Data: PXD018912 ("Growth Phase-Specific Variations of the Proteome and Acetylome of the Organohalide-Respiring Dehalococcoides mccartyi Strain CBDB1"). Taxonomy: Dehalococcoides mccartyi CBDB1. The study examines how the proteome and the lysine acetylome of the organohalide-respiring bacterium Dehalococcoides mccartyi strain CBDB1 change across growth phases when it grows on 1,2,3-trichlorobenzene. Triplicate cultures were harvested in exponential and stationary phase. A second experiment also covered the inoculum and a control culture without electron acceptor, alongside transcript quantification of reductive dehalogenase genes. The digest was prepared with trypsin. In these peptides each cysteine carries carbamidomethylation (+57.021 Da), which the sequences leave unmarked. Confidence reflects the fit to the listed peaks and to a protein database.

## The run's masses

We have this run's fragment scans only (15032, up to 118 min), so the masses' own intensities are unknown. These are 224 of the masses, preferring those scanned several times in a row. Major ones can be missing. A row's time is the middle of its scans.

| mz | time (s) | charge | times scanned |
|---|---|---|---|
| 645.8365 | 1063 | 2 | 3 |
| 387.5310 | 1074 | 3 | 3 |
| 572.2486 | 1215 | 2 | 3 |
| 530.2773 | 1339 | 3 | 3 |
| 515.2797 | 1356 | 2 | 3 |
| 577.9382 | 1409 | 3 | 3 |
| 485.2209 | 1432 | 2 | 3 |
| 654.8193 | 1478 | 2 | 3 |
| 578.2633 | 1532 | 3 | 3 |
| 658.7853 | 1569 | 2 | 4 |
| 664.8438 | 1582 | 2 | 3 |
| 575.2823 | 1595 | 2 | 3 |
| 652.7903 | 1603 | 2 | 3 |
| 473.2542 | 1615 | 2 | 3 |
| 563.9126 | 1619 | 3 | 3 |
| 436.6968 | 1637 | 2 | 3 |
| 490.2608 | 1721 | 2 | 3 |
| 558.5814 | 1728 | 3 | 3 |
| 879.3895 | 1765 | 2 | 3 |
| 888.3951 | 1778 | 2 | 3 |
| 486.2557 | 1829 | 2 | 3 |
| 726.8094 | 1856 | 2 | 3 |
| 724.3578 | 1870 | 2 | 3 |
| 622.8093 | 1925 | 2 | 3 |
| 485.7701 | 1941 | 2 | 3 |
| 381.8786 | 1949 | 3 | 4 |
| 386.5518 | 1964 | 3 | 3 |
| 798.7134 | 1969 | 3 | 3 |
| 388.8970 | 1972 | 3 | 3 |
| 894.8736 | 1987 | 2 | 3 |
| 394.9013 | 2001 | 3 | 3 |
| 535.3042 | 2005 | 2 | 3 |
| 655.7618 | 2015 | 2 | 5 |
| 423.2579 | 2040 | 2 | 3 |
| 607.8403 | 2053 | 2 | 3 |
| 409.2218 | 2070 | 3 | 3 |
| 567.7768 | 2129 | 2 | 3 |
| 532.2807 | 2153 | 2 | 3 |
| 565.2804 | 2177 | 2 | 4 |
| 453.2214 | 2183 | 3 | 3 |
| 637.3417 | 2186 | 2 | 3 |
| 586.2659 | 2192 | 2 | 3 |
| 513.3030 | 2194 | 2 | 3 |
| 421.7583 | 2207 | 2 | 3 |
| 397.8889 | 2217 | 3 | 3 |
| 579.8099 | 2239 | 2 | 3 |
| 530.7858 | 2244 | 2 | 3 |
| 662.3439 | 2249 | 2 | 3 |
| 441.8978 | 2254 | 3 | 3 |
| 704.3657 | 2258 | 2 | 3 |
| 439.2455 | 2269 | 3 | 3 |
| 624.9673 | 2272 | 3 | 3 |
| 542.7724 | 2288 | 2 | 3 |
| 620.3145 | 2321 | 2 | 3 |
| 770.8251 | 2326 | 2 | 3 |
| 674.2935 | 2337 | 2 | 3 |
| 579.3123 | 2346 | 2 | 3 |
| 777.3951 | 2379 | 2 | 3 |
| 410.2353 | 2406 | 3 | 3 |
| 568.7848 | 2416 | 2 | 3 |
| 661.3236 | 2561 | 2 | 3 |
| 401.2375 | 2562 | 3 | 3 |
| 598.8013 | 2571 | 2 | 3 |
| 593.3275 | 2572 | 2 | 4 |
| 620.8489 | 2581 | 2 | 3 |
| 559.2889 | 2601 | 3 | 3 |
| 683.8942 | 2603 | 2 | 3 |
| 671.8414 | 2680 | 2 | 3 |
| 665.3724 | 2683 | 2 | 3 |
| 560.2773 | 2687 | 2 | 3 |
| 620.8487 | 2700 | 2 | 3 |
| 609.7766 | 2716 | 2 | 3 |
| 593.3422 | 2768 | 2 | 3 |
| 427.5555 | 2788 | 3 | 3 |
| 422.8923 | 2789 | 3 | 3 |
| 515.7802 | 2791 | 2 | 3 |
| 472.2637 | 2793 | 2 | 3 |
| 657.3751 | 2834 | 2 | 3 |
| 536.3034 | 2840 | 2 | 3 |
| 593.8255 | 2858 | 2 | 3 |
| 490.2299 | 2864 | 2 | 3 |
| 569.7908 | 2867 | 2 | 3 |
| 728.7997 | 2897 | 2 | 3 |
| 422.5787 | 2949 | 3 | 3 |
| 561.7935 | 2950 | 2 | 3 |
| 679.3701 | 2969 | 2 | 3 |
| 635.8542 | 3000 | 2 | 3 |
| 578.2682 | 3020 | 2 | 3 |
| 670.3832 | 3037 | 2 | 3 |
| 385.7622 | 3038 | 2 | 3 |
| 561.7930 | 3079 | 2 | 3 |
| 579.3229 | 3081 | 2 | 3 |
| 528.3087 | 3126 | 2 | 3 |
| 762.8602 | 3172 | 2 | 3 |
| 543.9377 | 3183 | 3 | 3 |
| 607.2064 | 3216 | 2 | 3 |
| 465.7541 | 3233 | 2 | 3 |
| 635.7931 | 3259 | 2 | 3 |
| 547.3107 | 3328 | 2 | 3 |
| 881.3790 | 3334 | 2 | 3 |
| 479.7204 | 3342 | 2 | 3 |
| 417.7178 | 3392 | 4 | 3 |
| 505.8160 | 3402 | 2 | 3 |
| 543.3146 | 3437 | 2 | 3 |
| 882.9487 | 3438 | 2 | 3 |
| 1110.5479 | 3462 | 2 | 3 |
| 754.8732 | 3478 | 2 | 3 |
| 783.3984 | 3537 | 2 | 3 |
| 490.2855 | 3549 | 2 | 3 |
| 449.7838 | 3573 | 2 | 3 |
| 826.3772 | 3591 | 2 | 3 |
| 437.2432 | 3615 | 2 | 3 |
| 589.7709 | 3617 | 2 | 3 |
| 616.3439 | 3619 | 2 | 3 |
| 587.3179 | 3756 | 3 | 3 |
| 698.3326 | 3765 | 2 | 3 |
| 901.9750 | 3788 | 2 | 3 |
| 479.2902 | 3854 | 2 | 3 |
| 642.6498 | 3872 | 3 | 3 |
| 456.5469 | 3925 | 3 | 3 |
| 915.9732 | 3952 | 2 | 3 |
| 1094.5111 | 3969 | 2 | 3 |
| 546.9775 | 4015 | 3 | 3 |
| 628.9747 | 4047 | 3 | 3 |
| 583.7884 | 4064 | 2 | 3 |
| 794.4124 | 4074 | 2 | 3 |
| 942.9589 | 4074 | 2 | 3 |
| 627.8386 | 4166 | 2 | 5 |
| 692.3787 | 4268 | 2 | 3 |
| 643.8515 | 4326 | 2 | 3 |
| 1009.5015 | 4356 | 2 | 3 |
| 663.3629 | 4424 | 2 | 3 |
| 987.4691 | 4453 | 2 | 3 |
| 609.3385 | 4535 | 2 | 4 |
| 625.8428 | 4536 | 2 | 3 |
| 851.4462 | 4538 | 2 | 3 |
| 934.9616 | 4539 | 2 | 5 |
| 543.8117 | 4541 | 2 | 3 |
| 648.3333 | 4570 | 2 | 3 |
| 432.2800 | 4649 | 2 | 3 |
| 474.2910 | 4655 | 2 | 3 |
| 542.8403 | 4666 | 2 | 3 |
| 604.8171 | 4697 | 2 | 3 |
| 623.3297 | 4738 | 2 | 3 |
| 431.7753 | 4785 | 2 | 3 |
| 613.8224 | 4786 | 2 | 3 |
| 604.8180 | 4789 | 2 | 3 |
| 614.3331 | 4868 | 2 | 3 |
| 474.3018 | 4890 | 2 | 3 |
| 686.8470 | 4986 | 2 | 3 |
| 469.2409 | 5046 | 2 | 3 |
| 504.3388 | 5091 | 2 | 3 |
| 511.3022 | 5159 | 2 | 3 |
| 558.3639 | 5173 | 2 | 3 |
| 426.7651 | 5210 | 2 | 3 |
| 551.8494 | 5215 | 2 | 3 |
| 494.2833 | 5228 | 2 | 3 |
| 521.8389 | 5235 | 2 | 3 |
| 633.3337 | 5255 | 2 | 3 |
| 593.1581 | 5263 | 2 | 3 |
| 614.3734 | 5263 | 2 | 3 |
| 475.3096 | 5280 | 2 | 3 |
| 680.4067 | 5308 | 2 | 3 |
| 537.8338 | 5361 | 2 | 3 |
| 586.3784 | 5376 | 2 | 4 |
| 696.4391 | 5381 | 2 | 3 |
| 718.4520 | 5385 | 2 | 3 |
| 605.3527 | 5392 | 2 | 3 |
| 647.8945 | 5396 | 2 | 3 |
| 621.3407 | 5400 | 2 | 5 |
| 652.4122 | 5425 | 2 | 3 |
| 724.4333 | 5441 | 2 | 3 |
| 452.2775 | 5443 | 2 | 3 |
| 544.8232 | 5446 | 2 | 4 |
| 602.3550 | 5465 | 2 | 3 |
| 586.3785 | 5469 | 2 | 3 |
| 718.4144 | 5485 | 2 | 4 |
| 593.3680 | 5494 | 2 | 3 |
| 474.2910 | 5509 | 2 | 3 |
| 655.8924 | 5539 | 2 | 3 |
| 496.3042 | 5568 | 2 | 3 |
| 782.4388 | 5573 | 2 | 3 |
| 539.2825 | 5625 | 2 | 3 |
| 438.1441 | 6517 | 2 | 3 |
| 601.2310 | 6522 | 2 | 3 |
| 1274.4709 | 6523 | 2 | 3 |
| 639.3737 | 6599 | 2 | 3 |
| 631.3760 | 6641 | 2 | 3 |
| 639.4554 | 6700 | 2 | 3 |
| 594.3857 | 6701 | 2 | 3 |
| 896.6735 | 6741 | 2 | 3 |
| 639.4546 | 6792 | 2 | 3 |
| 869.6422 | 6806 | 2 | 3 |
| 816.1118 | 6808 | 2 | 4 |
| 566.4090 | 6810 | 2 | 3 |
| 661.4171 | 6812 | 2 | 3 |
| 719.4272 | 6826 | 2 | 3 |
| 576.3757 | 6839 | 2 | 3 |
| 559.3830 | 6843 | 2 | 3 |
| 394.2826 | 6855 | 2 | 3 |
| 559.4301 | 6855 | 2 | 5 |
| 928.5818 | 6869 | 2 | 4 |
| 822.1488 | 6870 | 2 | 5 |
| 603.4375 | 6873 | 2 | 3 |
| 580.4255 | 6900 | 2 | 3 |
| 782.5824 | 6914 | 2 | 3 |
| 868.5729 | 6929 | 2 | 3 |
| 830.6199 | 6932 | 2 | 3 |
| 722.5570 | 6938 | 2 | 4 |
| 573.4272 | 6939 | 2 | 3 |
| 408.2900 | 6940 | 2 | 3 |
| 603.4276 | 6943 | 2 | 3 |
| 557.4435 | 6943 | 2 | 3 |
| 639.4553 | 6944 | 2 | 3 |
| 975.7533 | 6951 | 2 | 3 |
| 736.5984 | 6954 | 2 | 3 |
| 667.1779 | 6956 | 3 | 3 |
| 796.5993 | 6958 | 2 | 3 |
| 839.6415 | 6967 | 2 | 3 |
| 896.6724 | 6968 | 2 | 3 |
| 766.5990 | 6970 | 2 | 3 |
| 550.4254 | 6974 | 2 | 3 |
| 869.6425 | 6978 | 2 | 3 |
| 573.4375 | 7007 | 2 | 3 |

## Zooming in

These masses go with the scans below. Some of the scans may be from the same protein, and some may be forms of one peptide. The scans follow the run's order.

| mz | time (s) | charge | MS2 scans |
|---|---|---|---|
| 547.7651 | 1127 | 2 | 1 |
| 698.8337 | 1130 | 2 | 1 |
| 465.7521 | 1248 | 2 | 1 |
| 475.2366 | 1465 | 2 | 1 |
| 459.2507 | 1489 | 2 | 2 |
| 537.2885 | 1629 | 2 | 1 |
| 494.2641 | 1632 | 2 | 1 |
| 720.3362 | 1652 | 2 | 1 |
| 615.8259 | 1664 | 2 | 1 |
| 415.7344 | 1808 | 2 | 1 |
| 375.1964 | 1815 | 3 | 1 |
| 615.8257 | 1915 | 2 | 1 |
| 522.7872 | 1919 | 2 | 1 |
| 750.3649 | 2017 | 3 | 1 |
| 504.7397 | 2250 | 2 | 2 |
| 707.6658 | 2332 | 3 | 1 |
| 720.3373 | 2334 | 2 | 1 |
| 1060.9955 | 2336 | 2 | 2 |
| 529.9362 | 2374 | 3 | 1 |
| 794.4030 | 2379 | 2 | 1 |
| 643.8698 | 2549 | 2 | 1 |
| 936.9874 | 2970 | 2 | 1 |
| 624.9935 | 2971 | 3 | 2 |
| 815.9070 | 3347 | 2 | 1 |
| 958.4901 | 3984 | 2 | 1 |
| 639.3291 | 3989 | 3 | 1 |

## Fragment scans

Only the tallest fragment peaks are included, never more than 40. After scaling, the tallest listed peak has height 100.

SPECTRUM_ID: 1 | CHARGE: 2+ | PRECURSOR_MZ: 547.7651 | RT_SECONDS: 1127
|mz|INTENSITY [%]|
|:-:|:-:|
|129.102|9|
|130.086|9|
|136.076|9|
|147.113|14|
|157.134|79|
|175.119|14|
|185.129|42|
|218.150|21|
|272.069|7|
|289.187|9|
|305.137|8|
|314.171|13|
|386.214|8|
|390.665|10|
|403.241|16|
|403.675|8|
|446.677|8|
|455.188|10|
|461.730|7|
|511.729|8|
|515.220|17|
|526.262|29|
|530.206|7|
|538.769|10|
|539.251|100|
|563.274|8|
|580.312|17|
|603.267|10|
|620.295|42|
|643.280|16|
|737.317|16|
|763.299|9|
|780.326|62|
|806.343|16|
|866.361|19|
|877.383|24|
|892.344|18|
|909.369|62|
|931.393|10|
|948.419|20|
Putative peptide: (carb)-RAEDAGYAAK (prob. 0.65); or other (prob. 0.35)
Protein: Methyl-accepting transducer domain-containing protein (cbdbA727, A0A916NZ72), if the peptide is right
Identified fragments: 129.102 (y1-H2O), 130.086 (y1-NH3), 136.076 (imm Y), 147.113 (y1), 218.150 (y2), 289.187 (y3), 403.675 (b7^2), 515.220 (b4), 539.251 (p-NH3^2), 580.312 (y6), 643.280 (b6), 806.343 (b7), 877.383 (b8), 931.393 (b9-NH3), 948.419 (b9)

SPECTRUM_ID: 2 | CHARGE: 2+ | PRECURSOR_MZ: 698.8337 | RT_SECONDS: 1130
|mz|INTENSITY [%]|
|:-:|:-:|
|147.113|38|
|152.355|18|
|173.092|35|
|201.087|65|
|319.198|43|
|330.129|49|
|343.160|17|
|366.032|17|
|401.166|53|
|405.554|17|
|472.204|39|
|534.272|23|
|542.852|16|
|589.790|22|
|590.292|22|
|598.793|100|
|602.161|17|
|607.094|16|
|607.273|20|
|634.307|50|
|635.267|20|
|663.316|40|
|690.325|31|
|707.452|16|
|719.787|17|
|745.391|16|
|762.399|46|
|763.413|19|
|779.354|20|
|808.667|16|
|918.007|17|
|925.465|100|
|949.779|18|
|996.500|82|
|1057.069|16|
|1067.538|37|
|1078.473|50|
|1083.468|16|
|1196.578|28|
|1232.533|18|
Putative peptide: AEEAAYKAEDTAK (prob. 0.99)
Protein: Methyl-accepting transducer domain-containing protein (cbdbA727, A0A916NZ72)
Identified fragments: 147.113 (y1), 173.092 (a2), 201.087 (b2), 319.198 (y3), 330.129 (b3), 401.166 (b4), 472.204 (b5), 534.272 (y10^2), 589.790 (y11-H2O^2), 590.292 (y11-H2O^2 iso1), 598.793 (y11^2), 607.273 (a6), 634.307 (y6), 635.267 (b6), 663.316 (y12^2), 690.325 (p-NH3^2), 762.399 (y7), 925.465 (y8), 996.500 (y9), 1067.538 (y10), 1078.473 (b10), 1196.578 (y11), 1232.533 (b12-H2O)

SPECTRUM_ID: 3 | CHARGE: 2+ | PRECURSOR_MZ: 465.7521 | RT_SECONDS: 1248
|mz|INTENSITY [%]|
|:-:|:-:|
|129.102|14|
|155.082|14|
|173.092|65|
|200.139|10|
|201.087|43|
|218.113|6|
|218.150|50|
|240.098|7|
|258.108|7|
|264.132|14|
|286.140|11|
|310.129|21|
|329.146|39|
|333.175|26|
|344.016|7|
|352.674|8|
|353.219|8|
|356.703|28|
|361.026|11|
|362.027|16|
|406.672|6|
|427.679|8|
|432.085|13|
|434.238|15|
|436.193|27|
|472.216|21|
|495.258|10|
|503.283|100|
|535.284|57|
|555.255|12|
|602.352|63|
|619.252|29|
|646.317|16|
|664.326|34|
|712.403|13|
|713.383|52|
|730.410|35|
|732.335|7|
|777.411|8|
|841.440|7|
Putative peptide: AEQVGIDAK (prob. 0.90)
Protein: Methyl-accepting transducer domain-containing protein (cbdbA727, A0A916NZ72)
Identified fragments: 129.102 (y1-H2O), 173.092 (a2), 200.139 (y2-H2O), 201.087 (b2), 218.150 (y2), 240.098 (int. EQ-H2O), 258.108 (int. EQ), 286.140 (int. GID), 329.146 (b3), 333.175 (y3), 356.703 (y7-H2O^2), 503.283 (y5), 602.352 (y6), 712.403 (y7-H2O), 713.383 (y7-NH3), 730.410 (y7), 841.440 (y8-H2O)

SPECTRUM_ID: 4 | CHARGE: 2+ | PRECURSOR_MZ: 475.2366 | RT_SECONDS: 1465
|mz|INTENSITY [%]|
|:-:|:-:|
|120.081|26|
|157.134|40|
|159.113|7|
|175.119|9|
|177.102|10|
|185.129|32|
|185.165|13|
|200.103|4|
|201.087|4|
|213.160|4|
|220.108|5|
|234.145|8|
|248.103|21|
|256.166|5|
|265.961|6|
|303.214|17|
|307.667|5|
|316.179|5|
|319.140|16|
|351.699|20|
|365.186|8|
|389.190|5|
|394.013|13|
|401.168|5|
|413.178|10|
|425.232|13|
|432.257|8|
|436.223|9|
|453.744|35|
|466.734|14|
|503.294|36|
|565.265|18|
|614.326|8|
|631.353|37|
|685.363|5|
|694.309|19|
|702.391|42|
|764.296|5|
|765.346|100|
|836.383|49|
Putative peptide: LAAEEAMSK (prob. 0.99)
Protein: Methyl-accepting transducer domain-containing protein (cbdbA727, A0A916NZ72)
Identified fragments: 157.134 (a2), 185.129 (b2), 201.087 (int. AE), 234.145 (y2), 256.166 (b3), 365.186 (y3), 401.168 (int. AAEE), 436.223 (y4), 565.265 (y5), 694.309 (y6), 765.346 (y7), 836.383 (y8)

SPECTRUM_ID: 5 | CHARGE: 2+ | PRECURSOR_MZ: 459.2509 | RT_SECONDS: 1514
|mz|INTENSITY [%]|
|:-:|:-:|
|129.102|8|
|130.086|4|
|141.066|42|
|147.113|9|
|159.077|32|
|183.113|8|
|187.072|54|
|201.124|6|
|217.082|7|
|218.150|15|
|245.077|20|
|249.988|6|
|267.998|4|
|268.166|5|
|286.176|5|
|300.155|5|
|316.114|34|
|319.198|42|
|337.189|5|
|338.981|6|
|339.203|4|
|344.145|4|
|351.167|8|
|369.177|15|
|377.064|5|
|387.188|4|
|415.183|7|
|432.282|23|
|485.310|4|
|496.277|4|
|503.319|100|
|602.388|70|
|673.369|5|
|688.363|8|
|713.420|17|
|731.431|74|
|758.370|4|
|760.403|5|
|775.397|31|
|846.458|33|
Putative peptide: ADEVALTAK (prob. 0.99)
Protein: Methyl-accepting transducer domain-containing protein (cbdbA727, A0A916NZ72)
Identified fragments: 129.102 (y1-H2O), 130.086 (y1-NH3), 147.113 (y1), 159.077 (a2), 187.072 (b2), 201.124 (y2-NH3), 217.082 (int. DE-CO), 218.150 (y2), 245.077 (int. DE), 268.166 (int. ALT-H2O), 286.176 (int. ALT), 300.155 (int. EVA), 316.114 (b3), 319.198 (y3), 344.145 (int. DEV), 387.188 (a4), 415.183 (b4), 432.282 (y4), 485.310 (y5-H2O), 503.319 (y5), 602.388 (y6), 713.420 (y7-H2O), 731.431 (y7), 846.458 (y8)

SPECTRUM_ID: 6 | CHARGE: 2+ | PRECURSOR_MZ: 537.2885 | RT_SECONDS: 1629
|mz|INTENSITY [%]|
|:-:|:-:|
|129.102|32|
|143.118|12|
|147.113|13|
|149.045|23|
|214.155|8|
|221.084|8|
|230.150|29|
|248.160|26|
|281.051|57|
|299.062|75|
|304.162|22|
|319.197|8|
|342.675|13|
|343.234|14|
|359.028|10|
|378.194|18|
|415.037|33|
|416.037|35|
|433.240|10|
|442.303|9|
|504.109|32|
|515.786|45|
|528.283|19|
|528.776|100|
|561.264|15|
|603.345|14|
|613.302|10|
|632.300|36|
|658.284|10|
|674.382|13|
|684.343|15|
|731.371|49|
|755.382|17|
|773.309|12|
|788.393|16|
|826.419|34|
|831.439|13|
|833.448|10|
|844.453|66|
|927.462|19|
Putative peptide: (carb)-RAEAAAAAATK (prob. 0.65); or other (prob. 0.35)
Protein: Methyl-accepting transducer domain-containing protein (cbdbA727, A0A916NZ72), if the peptide is right
Identified fragments: 129.102 (y1-H2O), 147.113 (y1), 230.150 (y2-H2O), 248.160 (y2), 319.197 (y3), 342.675 (b7^2), 378.194 (b8^2), 528.283 (p-H2O^2), 528.776 (p-NH3^2), 603.345 (y7), 613.302 (b6), 674.382 (y8), 684.343 (b7), 755.382 (b8), 826.419 (b9), 927.462 (b10)

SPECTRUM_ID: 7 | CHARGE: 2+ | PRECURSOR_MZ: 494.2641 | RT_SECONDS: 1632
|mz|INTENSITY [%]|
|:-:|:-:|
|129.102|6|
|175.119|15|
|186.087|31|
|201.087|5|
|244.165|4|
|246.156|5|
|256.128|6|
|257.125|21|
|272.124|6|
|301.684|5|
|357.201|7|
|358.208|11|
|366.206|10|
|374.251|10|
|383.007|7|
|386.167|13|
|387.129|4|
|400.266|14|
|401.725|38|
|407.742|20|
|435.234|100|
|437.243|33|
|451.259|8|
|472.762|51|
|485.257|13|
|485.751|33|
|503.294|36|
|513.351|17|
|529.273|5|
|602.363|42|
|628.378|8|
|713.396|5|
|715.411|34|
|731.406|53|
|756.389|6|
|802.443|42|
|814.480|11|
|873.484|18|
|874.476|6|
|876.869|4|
Putative peptide: (carb)-AAAEVEKAR (prob. 0.85); or other (prob. 0.15)
Protein: Methyl-accepting transducer domain-containing protein (cbdbA727, A0A916NZ72)
Identified fragments: 175.119 (y1), 186.087 (b2), 201.087 (int. AE), 246.156 (y2), 257.125 (b3), 272.124 (int. AAE), 301.684 (y5^2), 357.201 (y6-H2O^2), 366.206 (y6^2), 374.251 (y3), 386.167 (b4), 401.725 (y7^2), 437.243 (y8^2), 485.257 (p-H2O^2), 485.751 (p-NH3^2), 503.294 (y4), 602.363 (y5), 713.396 (y6-H2O), 731.406 (y6), 802.443 (y7), 873.484 (y8)

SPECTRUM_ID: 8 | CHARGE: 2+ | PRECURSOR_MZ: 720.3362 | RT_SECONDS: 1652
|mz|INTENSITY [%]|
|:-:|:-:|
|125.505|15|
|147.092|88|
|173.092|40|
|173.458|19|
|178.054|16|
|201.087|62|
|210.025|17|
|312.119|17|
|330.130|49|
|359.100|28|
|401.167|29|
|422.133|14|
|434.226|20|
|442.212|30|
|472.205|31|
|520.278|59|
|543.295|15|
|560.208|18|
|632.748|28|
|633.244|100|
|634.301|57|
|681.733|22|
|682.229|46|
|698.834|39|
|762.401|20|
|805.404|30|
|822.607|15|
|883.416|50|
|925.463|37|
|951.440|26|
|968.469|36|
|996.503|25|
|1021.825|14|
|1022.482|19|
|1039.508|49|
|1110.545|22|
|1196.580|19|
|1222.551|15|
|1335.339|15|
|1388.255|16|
Relative to scan 2, the neutral mass is about 43.00 Da heavier. Recurring here: scan 2's b2, b3, b4, b5 and y6. Shifted by that mass: that scan's y7 to 805.404, y8 to 968.469, y9 to 1039.508, y10 to 1110.545.
Putative peptide: AEEAAYK(carb)AEDTAK (prob. 0.90)
Protein: Methyl-accepting transducer domain-containing protein (cbdbA727, A0A916NZ72)
Identified fragments: 173.092 (a2), 201.087 (b2), 312.119 (b3-H2O), 330.130 (b3), 401.167 (b4), 434.226 (y4), 472.205 (b5), 634.301 (y6), 805.404 (y7), 951.440 (y8-NH3), 968.469 (y8), 1022.482 (y9-NH3), 1039.508 (y9), 1110.545 (y10), 1222.551 (y11-NH3)

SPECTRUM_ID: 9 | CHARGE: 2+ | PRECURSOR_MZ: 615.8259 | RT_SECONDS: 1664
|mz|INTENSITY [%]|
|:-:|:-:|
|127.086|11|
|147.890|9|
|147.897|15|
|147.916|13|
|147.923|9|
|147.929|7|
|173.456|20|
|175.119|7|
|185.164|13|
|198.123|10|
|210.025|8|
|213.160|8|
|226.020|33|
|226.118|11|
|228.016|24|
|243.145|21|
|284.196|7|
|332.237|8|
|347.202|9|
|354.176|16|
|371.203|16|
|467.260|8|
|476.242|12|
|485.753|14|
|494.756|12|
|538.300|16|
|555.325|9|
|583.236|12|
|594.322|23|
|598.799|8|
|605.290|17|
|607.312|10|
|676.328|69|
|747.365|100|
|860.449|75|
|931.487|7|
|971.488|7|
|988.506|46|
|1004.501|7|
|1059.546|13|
Putative peptide: (carb)-KAQLAAEEATR (prob. 0.75); or K(carb)AQLAAEEATR (prob. 0.15)
Too few site-determining ions to place the modification firmly.
Protein: Methyl-accepting transducer domain-containing protein (cbdbA727, A0A916NZ72)
Identified fragments, taking the likeliest candidate: 175.119 (y1), 226.118 (b2-NH3), 243.145 (b2), 347.202 (y3), 354.176 (b3-NH3), 371.203 (b3), 467.260 (b4-NH3), 476.242 (y4), 485.753 (y9-H2O^2), 494.756 (y9^2), 538.300 (b5-NH3), 555.325 (b5), 605.290 (y5), 607.312 (p-NH3^2), 676.328 (y6), 747.365 (y7), 860.449 (y8), 971.488 (y9-NH3), 988.506 (y9), 1059.546 (y10)

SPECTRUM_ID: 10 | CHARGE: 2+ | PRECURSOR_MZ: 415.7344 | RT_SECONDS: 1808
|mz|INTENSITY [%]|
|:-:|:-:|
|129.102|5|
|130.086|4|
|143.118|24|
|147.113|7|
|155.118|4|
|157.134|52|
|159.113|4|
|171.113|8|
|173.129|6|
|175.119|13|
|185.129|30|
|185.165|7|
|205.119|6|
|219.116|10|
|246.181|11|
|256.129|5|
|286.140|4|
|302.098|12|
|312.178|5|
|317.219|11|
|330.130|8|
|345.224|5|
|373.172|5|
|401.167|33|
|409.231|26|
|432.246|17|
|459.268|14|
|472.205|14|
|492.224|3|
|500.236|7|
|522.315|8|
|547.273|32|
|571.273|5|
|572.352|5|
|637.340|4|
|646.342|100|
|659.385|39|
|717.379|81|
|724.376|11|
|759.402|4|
Putative peptide: LAVDDAVK (prob. 0.99)
Protein: Methyl-accepting transducer domain-containing protein (cbdbA727, A0A916NZ72)
Identified fragments: 129.102 (y1-H2O), 130.086 (y1-NH3), 143.118 (int. AV-CO), 147.113 (y1), 157.134 (a2), 171.113 (int. AV), 185.129 (b2), 246.181 (y2), 286.140 (int. AVD), 302.098 (int. DDA), 317.219 (y3), 330.130 (int. VDD), 401.167 (int. AVDD), 432.246 (y4), 547.273 (y5), 646.342 (y6), 717.379 (y7)

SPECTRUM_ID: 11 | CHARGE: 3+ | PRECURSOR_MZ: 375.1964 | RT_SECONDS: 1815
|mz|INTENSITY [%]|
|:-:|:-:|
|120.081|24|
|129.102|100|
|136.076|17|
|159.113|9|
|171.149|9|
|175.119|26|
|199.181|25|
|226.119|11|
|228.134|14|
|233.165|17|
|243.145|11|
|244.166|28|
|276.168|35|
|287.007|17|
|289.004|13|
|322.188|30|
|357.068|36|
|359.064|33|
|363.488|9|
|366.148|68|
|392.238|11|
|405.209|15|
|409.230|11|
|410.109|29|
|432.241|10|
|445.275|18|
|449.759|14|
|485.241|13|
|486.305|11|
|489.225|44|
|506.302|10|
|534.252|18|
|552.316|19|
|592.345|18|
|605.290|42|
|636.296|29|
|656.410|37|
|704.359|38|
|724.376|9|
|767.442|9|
Putative peptide: SGFKVAEETR (prob. 0.98)
Protein: Methyl-accepting transducer domain-containing protein (cbdbA727, A0A916NZ72)
Identified fragments: 120.081 (imm F), 175.119 (y1), 276.168 (y2), 405.209 (y3), 534.252 (y4), 605.290 (y5), 704.359 (y6)

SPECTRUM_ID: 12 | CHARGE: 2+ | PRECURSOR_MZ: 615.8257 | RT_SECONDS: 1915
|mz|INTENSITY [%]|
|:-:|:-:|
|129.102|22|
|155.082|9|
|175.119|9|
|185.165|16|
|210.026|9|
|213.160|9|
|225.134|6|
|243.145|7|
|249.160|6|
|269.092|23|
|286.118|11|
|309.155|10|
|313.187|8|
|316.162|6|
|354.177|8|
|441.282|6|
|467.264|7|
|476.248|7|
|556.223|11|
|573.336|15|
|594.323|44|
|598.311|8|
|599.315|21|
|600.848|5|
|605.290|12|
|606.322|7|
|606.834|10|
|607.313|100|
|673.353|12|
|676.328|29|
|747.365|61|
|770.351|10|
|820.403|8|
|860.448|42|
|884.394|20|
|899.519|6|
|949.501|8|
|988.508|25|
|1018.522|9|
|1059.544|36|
Putative peptide: (carb)-KAQLAAEEATR (prob. 0.85); or other (prob. 0.15)
Protein: Methyl-accepting transducer domain-containing protein (cbdbA727, A0A916NZ72)
Identified fragments: 175.119 (y1), 225.134 (b2-H2O), 243.145 (b2), 313.187 (int. AQL), 354.177 (b3-NH3), 467.264 (b4-NH3), 476.248 (y4), 605.290 (y5), 607.313 (p-NH3^2), 676.328 (y6), 747.365 (y7), 860.448 (y8), 988.508 (y9), 1059.544 (y10)

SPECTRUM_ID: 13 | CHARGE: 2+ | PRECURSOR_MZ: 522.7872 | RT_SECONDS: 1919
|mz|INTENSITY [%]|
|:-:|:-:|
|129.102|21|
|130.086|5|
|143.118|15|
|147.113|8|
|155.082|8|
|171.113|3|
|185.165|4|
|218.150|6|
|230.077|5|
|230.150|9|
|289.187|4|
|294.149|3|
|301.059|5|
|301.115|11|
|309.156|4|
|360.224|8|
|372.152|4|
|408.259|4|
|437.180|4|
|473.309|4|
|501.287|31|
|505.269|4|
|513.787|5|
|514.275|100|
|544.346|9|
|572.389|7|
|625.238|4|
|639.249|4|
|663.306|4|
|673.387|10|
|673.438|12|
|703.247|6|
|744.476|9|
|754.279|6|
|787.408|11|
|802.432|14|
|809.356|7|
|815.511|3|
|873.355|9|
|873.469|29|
Putative peptide: (carb)-KAEEAIAAAK (prob. 0.70); or K(carb)AEEAIAAAK (prob. 0.20)
Too few site-determining ions to place the modification firmly.
Protein: Methyl-accepting transducer domain-containing protein (cbdbA727, A0A916NZ72)
Identified fragments, taking the likeliest candidate: 129.102 (y1-H2O), 130.086 (y1-NH3), 147.113 (y1), 218.150 (y2), 289.187 (y3), 360.224 (y4), 473.309 (y5), 513.787 (p-H2O^2), 514.275 (p-NH3^2), 544.346 (y6), 673.387 (y7), 802.432 (y8), 873.469 (y9)

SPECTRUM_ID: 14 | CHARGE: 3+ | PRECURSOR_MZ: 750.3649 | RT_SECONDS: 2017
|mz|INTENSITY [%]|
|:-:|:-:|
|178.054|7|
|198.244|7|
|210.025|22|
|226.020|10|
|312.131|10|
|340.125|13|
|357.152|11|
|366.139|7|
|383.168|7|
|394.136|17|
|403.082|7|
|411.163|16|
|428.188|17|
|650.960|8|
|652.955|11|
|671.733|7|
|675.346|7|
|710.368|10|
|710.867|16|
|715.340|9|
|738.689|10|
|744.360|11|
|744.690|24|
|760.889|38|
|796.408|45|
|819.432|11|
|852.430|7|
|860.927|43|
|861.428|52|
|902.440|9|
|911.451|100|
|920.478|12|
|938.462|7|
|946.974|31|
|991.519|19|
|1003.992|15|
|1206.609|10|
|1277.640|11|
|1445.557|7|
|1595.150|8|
Putative peptide: AGNNATEATAAANTATTEANTRK (prob. 0.99)
Protein: Methyl-accepting transducer domain-containing protein (cbdbA727, A0A916NZ72)
Identified fragments: 340.125 (b4-NH3), 357.152 (b4), 411.163 (b5-NH3), 428.188 (b5), 710.368 (y14^2), 710.867 (y14^2 iso1), 744.360 (p-H2O^3), 744.690 (p-NH3^3), 760.889 (y15^2), 796.408 (y16^2), 819.432 (y7), 860.927 (y17^2), 861.428 (y17^2 iso1), 902.440 (y18-H2O^2), 911.451 (y18^2), 920.478 (y8), 938.462 (y19-NH3^2), 946.974 (y19^2), 991.519 (y9), 1003.992 (y20^2), 1206.609 (y11), 1277.640 (y12)

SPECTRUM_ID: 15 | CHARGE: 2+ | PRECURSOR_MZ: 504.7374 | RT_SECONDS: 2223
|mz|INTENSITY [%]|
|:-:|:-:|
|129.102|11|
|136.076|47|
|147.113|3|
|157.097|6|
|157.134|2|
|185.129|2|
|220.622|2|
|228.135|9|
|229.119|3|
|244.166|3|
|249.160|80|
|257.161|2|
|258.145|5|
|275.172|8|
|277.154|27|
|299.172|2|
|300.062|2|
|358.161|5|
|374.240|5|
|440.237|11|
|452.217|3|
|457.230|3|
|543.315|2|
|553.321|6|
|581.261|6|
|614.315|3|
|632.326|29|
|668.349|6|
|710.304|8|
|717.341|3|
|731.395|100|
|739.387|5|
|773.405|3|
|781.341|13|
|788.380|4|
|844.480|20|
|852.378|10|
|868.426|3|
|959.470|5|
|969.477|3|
Putative peptide: (carb)-LAAEEAM(ox)SK (prob. 0.90)
Protein: Methyl-accepting transducer domain-containing protein (cbdbA727, A0A916NZ72)
Identified fragments: 129.102 (a1), 147.113 (y1), 157.097 (b1), 228.135 (b2), 299.172 (b3), 452.217 (y4), 581.261 (y5), 710.304 (y6), 717.341 (y7-CH4SO), 781.341 (y7), 788.380 (y8-CH4SO), 852.378 (y8)

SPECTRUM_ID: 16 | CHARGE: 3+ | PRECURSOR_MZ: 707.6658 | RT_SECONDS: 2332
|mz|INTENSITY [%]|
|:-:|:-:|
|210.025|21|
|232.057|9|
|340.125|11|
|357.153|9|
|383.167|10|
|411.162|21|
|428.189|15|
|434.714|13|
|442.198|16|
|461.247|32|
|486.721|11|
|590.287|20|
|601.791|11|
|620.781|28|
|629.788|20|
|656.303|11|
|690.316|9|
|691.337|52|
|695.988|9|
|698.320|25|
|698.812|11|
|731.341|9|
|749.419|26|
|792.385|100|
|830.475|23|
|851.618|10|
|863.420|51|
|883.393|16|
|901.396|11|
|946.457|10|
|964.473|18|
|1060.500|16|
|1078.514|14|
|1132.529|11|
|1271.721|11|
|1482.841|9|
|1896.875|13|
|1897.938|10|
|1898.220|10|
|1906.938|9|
Relative to scan 14, the neutral mass is about 128.10 Da lighter. The peaks in common include scan 14's b4 and b5. Moved by the same mass: scan 14's y7 to 691.337 (y6 here), y8 to 792.385 (y7 here), y9 to 863.420 (y8 here), y11 to 1078.514 (y10 here).
Putative peptide: AGNNATEATAAANTATTEANTR (prob. 0.90)
Protein: Methyl-accepting transducer domain-containing protein (cbdbA727, A0A916NZ72)
Identified fragments: 340.125 (b4-NH3), 357.153 (b4), 411.162 (b5-NH3), 428.189 (b5), 461.247 (y4), 590.287 (y5), 601.791 (y12-H2O^2), 691.337 (y6), 792.385 (y7), 863.420 (y8), 883.393 (b10-H2O), 901.396 (b10), 946.457 (y9-H2O), 964.473 (y9), 1060.500 (y10-H2O), 1078.514 (y10), 1132.529 (y11-NH3)

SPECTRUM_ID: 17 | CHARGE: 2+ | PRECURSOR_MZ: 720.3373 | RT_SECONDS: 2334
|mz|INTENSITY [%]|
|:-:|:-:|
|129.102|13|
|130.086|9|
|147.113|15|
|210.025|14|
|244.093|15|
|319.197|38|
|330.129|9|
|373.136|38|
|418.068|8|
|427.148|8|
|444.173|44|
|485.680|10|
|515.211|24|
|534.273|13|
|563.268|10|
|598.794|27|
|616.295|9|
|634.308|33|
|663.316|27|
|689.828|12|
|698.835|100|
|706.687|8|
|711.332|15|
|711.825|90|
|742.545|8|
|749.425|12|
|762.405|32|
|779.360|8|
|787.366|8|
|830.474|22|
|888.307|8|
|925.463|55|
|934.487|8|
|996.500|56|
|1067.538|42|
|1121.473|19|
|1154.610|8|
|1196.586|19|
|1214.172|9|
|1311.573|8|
Against scan 2, this peptide measures about 43.01 Da heavier. Shared peaks include that scan's y7, y8, y9, y10, y10^2, y11, y11^2 and y12^2. Moved by the same mass: scan 2's b2 to 244.093, b3 to 373.136, b4 to 444.173, b5 to 515.211, b10 to 1121.473.
Putative peptide: (carb)-AEEAAYKAEDTAK (prob. 0.90)
Protein: Methyl-accepting transducer domain-containing protein (cbdbA727, A0A916NZ72)
Identified fragments: 129.102 (y1-H2O), 130.086 (y1-NH3), 147.113 (y1), 244.093 (b2), 319.197 (y3), 330.129 (int. EEA), 373.136 (b3), 444.173 (b4), 515.211 (b5), 534.273 (y10^2), 563.268 (y5), 598.794 (y11^2), 616.295 (y6-H2O), 634.308 (y6), 663.316 (y12^2), 711.332 (p-H2O^2), 711.825 (p-NH3^2), 762.405 (y7), 925.463 (y8), 996.500 (y9), 1067.538 (y10), 1121.473 (b10), 1196.586 (y11)

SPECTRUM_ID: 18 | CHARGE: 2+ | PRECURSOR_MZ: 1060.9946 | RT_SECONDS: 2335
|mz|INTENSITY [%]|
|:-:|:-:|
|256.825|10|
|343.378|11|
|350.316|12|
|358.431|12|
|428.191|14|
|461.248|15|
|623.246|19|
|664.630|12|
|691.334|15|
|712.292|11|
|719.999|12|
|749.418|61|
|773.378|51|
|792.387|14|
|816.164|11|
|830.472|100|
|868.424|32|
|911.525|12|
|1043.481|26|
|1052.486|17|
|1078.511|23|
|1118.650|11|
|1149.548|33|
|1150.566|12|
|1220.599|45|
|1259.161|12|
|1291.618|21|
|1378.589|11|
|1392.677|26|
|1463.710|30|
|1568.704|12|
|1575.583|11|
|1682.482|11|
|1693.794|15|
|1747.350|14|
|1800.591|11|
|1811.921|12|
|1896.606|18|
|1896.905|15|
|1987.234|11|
The same neutral mass as scan 16, at another charge and at about the same time. Shared peaks include scan 16's b5, y4, y6, y7 and y10.
Putative peptide: AGNNATEATAAANTATTEANTR (prob. 0.90)
Protein: Methyl-accepting transducer domain-containing protein (cbdbA727, A0A916NZ72)
Identified fragments: 428.191 (b5), 461.248 (y4), 691.334 (y6), 712.292 (b8-NH3), 792.387 (y7), 1043.481 (b12), 1052.486 (p-NH3^2), 1078.511 (y10), 1149.548 (y11), 1220.599 (y12), 1291.618 (y13), 1392.677 (y14), 1463.710 (y15), 1693.794 (y17)

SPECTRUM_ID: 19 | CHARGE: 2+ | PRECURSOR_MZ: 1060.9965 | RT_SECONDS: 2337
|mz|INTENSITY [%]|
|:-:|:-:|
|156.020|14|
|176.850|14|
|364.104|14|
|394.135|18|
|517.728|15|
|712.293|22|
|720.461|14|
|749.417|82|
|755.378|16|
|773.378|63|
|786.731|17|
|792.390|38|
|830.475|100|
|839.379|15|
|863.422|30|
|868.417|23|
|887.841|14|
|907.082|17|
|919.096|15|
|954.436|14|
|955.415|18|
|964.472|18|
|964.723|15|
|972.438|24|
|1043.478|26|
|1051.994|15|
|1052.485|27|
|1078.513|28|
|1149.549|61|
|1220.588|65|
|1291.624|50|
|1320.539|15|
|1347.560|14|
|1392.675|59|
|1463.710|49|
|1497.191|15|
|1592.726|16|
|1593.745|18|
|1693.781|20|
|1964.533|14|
The same neutral mass as scan 16, at another charge and at about the same time. Recurring here: that scan's y7, y8, y9 and y10.
Putative peptide: AGNNATEATAAANTATTEANTR (prob. 0.99)
Protein: Methyl-accepting transducer domain-containing protein (cbdbA727, A0A916NZ72)
Identified fragments: 712.293 (b8-NH3), 792.390 (y7), 863.422 (y8), 954.436 (b11-H2O), 955.415 (b11-NH3), 964.472 (y9), 972.438 (b11), 1043.478 (b12), 1051.994 (p-H2O^2), 1052.485 (p-NH3^2), 1078.513 (y10), 1149.549 (y11), 1220.588 (y12), 1291.624 (y13), 1392.675 (y14), 1463.710 (y15)

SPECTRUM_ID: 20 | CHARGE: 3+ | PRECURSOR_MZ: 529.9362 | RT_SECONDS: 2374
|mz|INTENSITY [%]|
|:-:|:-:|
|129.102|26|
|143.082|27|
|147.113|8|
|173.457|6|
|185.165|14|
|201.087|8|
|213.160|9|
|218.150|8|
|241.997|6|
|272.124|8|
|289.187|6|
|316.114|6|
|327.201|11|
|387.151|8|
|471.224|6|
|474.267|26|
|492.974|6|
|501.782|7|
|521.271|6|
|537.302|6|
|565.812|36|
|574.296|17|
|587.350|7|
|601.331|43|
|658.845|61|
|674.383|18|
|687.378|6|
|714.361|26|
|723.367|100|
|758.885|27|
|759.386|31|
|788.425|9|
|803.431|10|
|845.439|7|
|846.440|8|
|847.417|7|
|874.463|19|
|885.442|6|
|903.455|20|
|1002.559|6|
Putative peptide: AAEDAGAKAESIANAAK (prob. 0.99)
Protein: Methyl-accepting transducer domain-containing protein (cbdbA727, A0A916NZ72)
Identified fragments: 129.102 (y1-H2O), 143.082 (b2), 147.113 (y1), 201.087 (int. AE), 218.150 (y2), 272.124 (b3), 289.187 (y3), 316.114 (int. AED), 387.151 (b4), 474.267 (y5), 501.782 (y10^2), 537.302 (y11^2), 565.812 (y12^2), 587.350 (y6), 601.331 (y13^2), 658.845 (y14^2), 674.383 (y7), 714.361 (y15-H2O^2), 723.367 (y15^2), 758.885 (y16^2), 759.386 (y16^2 iso1), 803.431 (y8), 874.463 (y9), 1002.559 (y10)

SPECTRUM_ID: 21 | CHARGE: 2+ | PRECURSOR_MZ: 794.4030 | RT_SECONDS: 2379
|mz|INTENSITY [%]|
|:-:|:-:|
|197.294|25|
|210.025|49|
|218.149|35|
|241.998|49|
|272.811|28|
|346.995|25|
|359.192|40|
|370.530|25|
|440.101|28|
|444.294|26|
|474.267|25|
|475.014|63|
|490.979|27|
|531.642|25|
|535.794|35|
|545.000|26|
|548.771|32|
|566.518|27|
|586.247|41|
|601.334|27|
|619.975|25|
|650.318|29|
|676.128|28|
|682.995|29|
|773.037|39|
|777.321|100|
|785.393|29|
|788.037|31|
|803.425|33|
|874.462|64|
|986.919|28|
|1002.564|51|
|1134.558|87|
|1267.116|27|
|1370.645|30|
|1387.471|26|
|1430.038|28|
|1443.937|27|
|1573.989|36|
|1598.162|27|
The same neutral mass as scan 20, at another charge and at about the same time. Shared peaks include that scan's y2, y5, y8, y9, y10 and y13^2.
Putative peptide: AAEDAGAKAESIANAAK (prob. 0.90)
Protein: Methyl-accepting transducer domain-containing protein (cbdbA727, A0A916NZ72)
Identified fragments: 218.149 (y2), 474.267 (y5), 548.771 (b12-H2O^2), 586.247 (b7), 601.334 (y13^2), 650.318 (b14^2), 785.393 (b9), 803.425 (y8), 874.462 (y9), 1002.564 (y10), 1370.645 (b15)

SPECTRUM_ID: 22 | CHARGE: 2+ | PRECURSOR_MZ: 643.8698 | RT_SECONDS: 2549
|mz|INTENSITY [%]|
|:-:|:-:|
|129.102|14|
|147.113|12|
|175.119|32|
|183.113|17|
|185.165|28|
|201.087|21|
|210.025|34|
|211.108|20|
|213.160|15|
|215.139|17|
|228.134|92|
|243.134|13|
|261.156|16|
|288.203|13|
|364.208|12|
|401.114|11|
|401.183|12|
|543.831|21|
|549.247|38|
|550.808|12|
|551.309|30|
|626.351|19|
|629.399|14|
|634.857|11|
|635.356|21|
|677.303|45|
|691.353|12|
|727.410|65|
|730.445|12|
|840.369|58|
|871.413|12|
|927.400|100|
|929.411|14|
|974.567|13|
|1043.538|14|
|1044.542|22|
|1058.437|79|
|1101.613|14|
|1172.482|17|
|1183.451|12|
Putative peptide: AELDKTILAANK (prob. 0.85); or other (prob. 0.15)
Protein: Methyl-accepting transducer domain-containing protein (cbdbA727, A0A916NZ72)
Identified fragments: 129.102 (y1-H2O), 147.113 (y1), 201.087 (b2), 261.156 (y2), 543.831 (y10^2), 629.399 (y6), 635.356 (p-NH3^2), 730.445 (y7)
Probably co-isolated: LNMSYQCVDR (2+), giving 175.119 (y1), 228.134 (b2), 549.247 (y4), 677.303 (y5), 840.369 (y6), 927.400 (y7), 1058.437 (y8), 1172.482 (y9)

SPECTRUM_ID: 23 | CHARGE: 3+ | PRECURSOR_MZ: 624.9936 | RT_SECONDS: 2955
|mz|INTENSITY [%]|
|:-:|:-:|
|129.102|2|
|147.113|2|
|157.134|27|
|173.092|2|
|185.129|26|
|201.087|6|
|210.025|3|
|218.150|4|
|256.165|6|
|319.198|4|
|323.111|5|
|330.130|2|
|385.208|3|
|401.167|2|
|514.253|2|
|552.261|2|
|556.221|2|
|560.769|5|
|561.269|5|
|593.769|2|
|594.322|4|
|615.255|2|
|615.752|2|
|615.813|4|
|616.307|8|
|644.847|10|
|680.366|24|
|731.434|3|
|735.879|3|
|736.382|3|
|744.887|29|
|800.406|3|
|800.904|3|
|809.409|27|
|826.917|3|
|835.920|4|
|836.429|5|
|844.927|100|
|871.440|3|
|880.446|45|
Relative to scan 5, this peptide measures about 955.47 Da heavier. Shared peaks include scan 5's y1, y2, y3 and y7.
Putative peptide: LAAEEATNRADEVALTAK (prob. 0.99)
Protein: Methyl-accepting transducer domain-containing protein (cbdbA727, A0A916NZ72)
Identified fragments: 129.102 (y1-H2O), 147.113 (y1), 157.134 (a2), 173.092 (int. AT), 185.129 (b2), 201.087 (int. AE), 218.150 (y2), 256.165 (b3), 319.198 (y3), 330.130 (int. AEE), 385.208 (b4), 401.167 (int. AAEE), 514.253 (b5), 594.322 (y11^2), 644.847 (y12^2), 680.366 (y13^2), 731.434 (y7), 735.879 (y14-H2O^2), 736.382 (y14-H2O^2 iso1), 744.887 (y14^2), 800.406 (y15-H2O^2), 800.904 (y15-H2O^2 iso1), 809.409 (y15^2), 835.920 (y16-H2O^2), 836.429 (y16-H2O^2 iso1), 844.927 (y16^2), 871.440 (y17-H2O^2), 880.446 (y17^2)

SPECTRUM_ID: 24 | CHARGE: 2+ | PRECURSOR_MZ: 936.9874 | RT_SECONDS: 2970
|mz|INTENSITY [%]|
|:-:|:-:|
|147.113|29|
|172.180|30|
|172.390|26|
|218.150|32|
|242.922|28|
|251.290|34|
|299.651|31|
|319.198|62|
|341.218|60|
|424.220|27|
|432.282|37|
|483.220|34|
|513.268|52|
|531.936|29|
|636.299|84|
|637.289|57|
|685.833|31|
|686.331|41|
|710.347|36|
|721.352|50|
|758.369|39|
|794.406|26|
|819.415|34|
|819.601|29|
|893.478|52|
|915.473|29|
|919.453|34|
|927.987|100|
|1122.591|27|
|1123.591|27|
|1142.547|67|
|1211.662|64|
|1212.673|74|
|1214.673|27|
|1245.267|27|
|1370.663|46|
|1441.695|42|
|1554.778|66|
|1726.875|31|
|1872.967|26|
Same neutral mass as scan 23, at another charge and at about the same time. The peaks in common include that scan's y1, y2 and y3.
Putative peptide: LAAEEATNRADEVALTAK (prob. 0.90)
Protein: Methyl-accepting transducer domain-containing protein (cbdbA727, A0A916NZ72)
Identified fragments: 147.113 (y1), 218.150 (y2), 319.198 (y3), 432.282 (y4), 636.299 (b12^2), 685.833 (b13^2), 686.331 (b7), 721.352 (b14^2), 819.415 (b16-H2O^2), 927.987 (p-H2O^2), 1142.547 (b11), 1370.663 (b13), 1441.695 (b14), 1554.778 (b15), 1726.875 (b17), 1872.967 (p)

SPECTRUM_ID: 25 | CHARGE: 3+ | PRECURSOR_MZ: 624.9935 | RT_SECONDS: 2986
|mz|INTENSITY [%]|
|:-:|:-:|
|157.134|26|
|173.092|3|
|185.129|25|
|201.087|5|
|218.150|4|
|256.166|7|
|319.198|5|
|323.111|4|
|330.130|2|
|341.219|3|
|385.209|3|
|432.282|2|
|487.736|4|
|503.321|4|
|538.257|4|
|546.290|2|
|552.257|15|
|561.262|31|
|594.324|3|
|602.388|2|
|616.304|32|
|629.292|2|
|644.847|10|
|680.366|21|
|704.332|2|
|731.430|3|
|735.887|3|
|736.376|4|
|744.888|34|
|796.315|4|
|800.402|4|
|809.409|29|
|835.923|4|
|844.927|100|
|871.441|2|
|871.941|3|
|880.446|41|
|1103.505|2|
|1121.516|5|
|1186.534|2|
Same precursor as scan 23. The peaks in common include scan 23's y7, y11^2, y12^2, y13^2, y14^2, y15^2, y16^2 and y17^2.
Putative peptide: LAAEEATNRADEVALTAK (prob. 0.99)
Protein: Methyl-accepting transducer domain-containing protein (cbdbA727, A0A916NZ72)
Identified fragments: 157.134 (a2), 173.092 (int. AT), 185.129 (b2), 201.087 (int. AE), 218.150 (y2), 256.166 (b3), 319.198 (y3), 330.130 (int. AEE), 385.209 (b4), 432.282 (y4), 503.321 (y5), 594.324 (y11^2), 602.388 (y6), 644.847 (y12^2), 680.366 (y13^2), 731.430 (y7), 735.887 (y14-H2O^2), 736.376 (y14-NH3^2), 744.888 (y14^2), 800.402 (y15-H2O^2), 809.409 (y15^2), 835.923 (y16-H2O^2), 844.927 (y16^2), 871.441 (y17-H2O^2), 871.941 (y17-H2O^2 iso1), 880.446 (y17^2)

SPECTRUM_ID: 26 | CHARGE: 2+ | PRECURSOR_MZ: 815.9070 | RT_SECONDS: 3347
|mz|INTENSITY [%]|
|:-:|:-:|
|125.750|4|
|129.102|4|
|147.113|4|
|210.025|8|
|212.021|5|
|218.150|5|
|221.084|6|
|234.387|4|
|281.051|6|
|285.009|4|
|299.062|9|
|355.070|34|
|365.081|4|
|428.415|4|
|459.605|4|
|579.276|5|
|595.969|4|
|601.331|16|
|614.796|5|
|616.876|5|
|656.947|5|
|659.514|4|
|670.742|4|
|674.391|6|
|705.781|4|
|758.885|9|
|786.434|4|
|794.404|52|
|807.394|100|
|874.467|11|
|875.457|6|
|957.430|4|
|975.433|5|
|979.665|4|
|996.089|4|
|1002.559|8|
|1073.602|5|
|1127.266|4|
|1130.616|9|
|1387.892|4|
Against scan 21, the neutral mass is about 43.01 Da heavier. Recurring here: that scan's y2, y9, y10 and y13^2.
Putative peptide: (carb)-AAEDAGAKAESIANAAK (prob. 0.70); or other (prob. 0.30)
Protein: Methyl-accepting transducer domain-containing protein (cbdbA727, A0A916NZ72), if the peptide is right
Identified fragments: 129.102 (y1-H2O), 147.113 (y1), 218.150 (y2), 579.276 (b12^2), 601.331 (y13^2), 614.796 (b13^2), 674.391 (y7), 758.885 (y16^2), 807.394 (p-NH3^2), 874.467 (y9), 957.430 (b10), 1002.559 (y10), 1073.602 (y11), 1130.616 (y12)

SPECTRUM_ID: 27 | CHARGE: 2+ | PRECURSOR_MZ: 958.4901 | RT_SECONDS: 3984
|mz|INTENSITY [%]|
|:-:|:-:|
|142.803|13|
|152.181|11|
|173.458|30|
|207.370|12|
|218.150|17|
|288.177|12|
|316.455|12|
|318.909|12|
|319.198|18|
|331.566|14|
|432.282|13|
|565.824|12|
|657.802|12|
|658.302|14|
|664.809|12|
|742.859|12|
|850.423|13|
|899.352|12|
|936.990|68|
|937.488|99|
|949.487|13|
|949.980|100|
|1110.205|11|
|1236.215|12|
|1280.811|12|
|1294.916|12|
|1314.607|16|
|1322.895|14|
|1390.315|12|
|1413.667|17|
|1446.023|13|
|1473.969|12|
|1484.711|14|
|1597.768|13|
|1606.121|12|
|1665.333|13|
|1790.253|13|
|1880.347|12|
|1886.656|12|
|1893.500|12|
Putative peptide: (carb)-LAAEEATNRADEVALTAK (prob. 0.30); or other (prob. 0.70)
Protein: Methyl-accepting transducer domain-containing protein (cbdbA727, A0A916NZ72), if the peptide is right
Identified fragments: 218.150 (y2), 319.198 (y3), 432.282 (y4), 657.802 (b12^2), 658.302 (b12^2 iso1), 742.859 (b14^2), 949.487 (p-H2O^2), 949.980 (p-NH3^2), 1314.607 (b12), 1413.667 (b13), 1484.711 (b14), 1597.768 (b15)

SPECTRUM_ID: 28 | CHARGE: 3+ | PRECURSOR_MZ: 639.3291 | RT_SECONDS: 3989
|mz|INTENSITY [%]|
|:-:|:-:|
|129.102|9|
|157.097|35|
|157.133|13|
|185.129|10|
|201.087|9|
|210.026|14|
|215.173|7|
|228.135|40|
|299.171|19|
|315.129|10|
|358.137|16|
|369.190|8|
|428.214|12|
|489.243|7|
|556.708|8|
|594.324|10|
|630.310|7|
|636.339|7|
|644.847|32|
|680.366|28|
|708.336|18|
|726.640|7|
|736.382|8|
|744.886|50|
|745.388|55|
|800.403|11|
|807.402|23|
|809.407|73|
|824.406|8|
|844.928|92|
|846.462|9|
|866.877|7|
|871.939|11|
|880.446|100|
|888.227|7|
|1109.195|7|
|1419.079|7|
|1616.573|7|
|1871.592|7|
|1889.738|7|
Putative peptide: (carb)-LAAEEATNRADEVALTAK (prob. 0.40); or other (prob. 0.60)
Protein: Methyl-accepting transducer domain-containing protein (cbdbA727, A0A916NZ72), if the peptide is right
Identified fragments: 129.102 (a1), 157.097 (b1), 157.133 (int. AL-CO), 185.129 (int. AL), 201.087 (int. AE), 228.135 (b2), 299.171 (b3), 428.214 (b4), 594.324 (y11^2), 636.339 (y12-NH3^2), 644.847 (y12^2), 680.366 (y13^2), 744.886 (y14^2), 745.388 (y14^2 iso1), 800.403 (y15-H2O^2), 809.407 (y15^2), 844.928 (y16^2), 846.462 (y8), 871.939 (y17-NH3^2), 880.446 (y17^2)

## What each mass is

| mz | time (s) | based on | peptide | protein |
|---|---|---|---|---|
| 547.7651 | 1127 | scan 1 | (carb)-RAEDAGYAAK (uncertain) | cbdbA727, if the peptide is right |
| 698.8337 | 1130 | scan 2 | AEEAAYKAEDTAK | cbdbA727 |
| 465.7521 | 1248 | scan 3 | AEQVGIDAK | cbdbA727 |
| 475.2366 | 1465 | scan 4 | LAAEEAMSK | cbdbA727 |
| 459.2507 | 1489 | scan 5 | ADEVALTAK | cbdbA727 |
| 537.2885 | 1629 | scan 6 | (carb)-RAEAAAAAATK (uncertain) | cbdbA727, if the peptide is right |
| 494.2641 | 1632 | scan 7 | (carb)-AAAEVEKAR | cbdbA727 |
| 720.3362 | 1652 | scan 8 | AEEAAYK(carb)AEDTAK | cbdbA727 |
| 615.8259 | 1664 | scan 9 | (carb)-KAQLAAEEATR (site uncertain) | cbdbA727 |
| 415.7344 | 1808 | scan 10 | LAVDDAVK | cbdbA727 |
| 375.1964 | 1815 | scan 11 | SGFKVAEETR | cbdbA727 |
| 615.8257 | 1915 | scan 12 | (carb)-KAQLAAEEATR | cbdbA727 |
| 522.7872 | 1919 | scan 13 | (carb)-KAEEAIAAAK (site uncertain) | cbdbA727 |
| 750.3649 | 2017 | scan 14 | AGNNATEATAAANTATTEANTRK | cbdbA727 |
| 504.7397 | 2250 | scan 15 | (carb)-LAAEEAM(ox)SK | cbdbA727 |
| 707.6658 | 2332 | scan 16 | AGNNATEATAAANTATTEANTR | cbdbA727 |
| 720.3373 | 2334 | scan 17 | (carb)-AEEAAYKAEDTAK | cbdbA727 |
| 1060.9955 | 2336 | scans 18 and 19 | AGNNATEATAAANTATTEANTR | cbdbA727 |
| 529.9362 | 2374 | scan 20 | AAEDAGAKAESIANAAK | cbdbA727 |
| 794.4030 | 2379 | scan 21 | AAEDAGAKAESIANAAK | cbdbA727 |
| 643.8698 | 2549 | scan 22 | AELDKTILAANK | cbdbA727 |
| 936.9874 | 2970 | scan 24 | LAAEEATNRADEVALTAK | cbdbA727 |
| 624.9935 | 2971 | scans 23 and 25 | LAAEEATNRADEVALTAK | cbdbA727 |
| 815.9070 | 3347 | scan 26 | (carb)-AAEDAGAKAESIANAAK (uncertain) | cbdbA727, if the peptide is right |
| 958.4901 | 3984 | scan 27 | (carb)-LAAEEATNRADEVALTAK (only a guess) | cbdbA727, if the peptide is right |
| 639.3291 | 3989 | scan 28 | (carb)-LAAEEATNRADEVALTAK (only a guess) | cbdbA727, if the peptide is right |

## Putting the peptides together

- Scans 2, 3, 4, 5, 7, 8, 9, 10, 11, 12, 13, 14, 15, 16, 17, 18, 19, 20, 21, 22, 23, 24 and 25: 14 peptides of Methyl-accepting transducer domain-containing protein (cbdbA727, A0A916NZ72). These scans cover residues 471-488, 500-510, 530-542, 546-563, 589-623, 694-703, 731-739, 764-772 and 774-799 of its 843 residues. Scans 1, 6, 26, 27 and 28 may belong here too.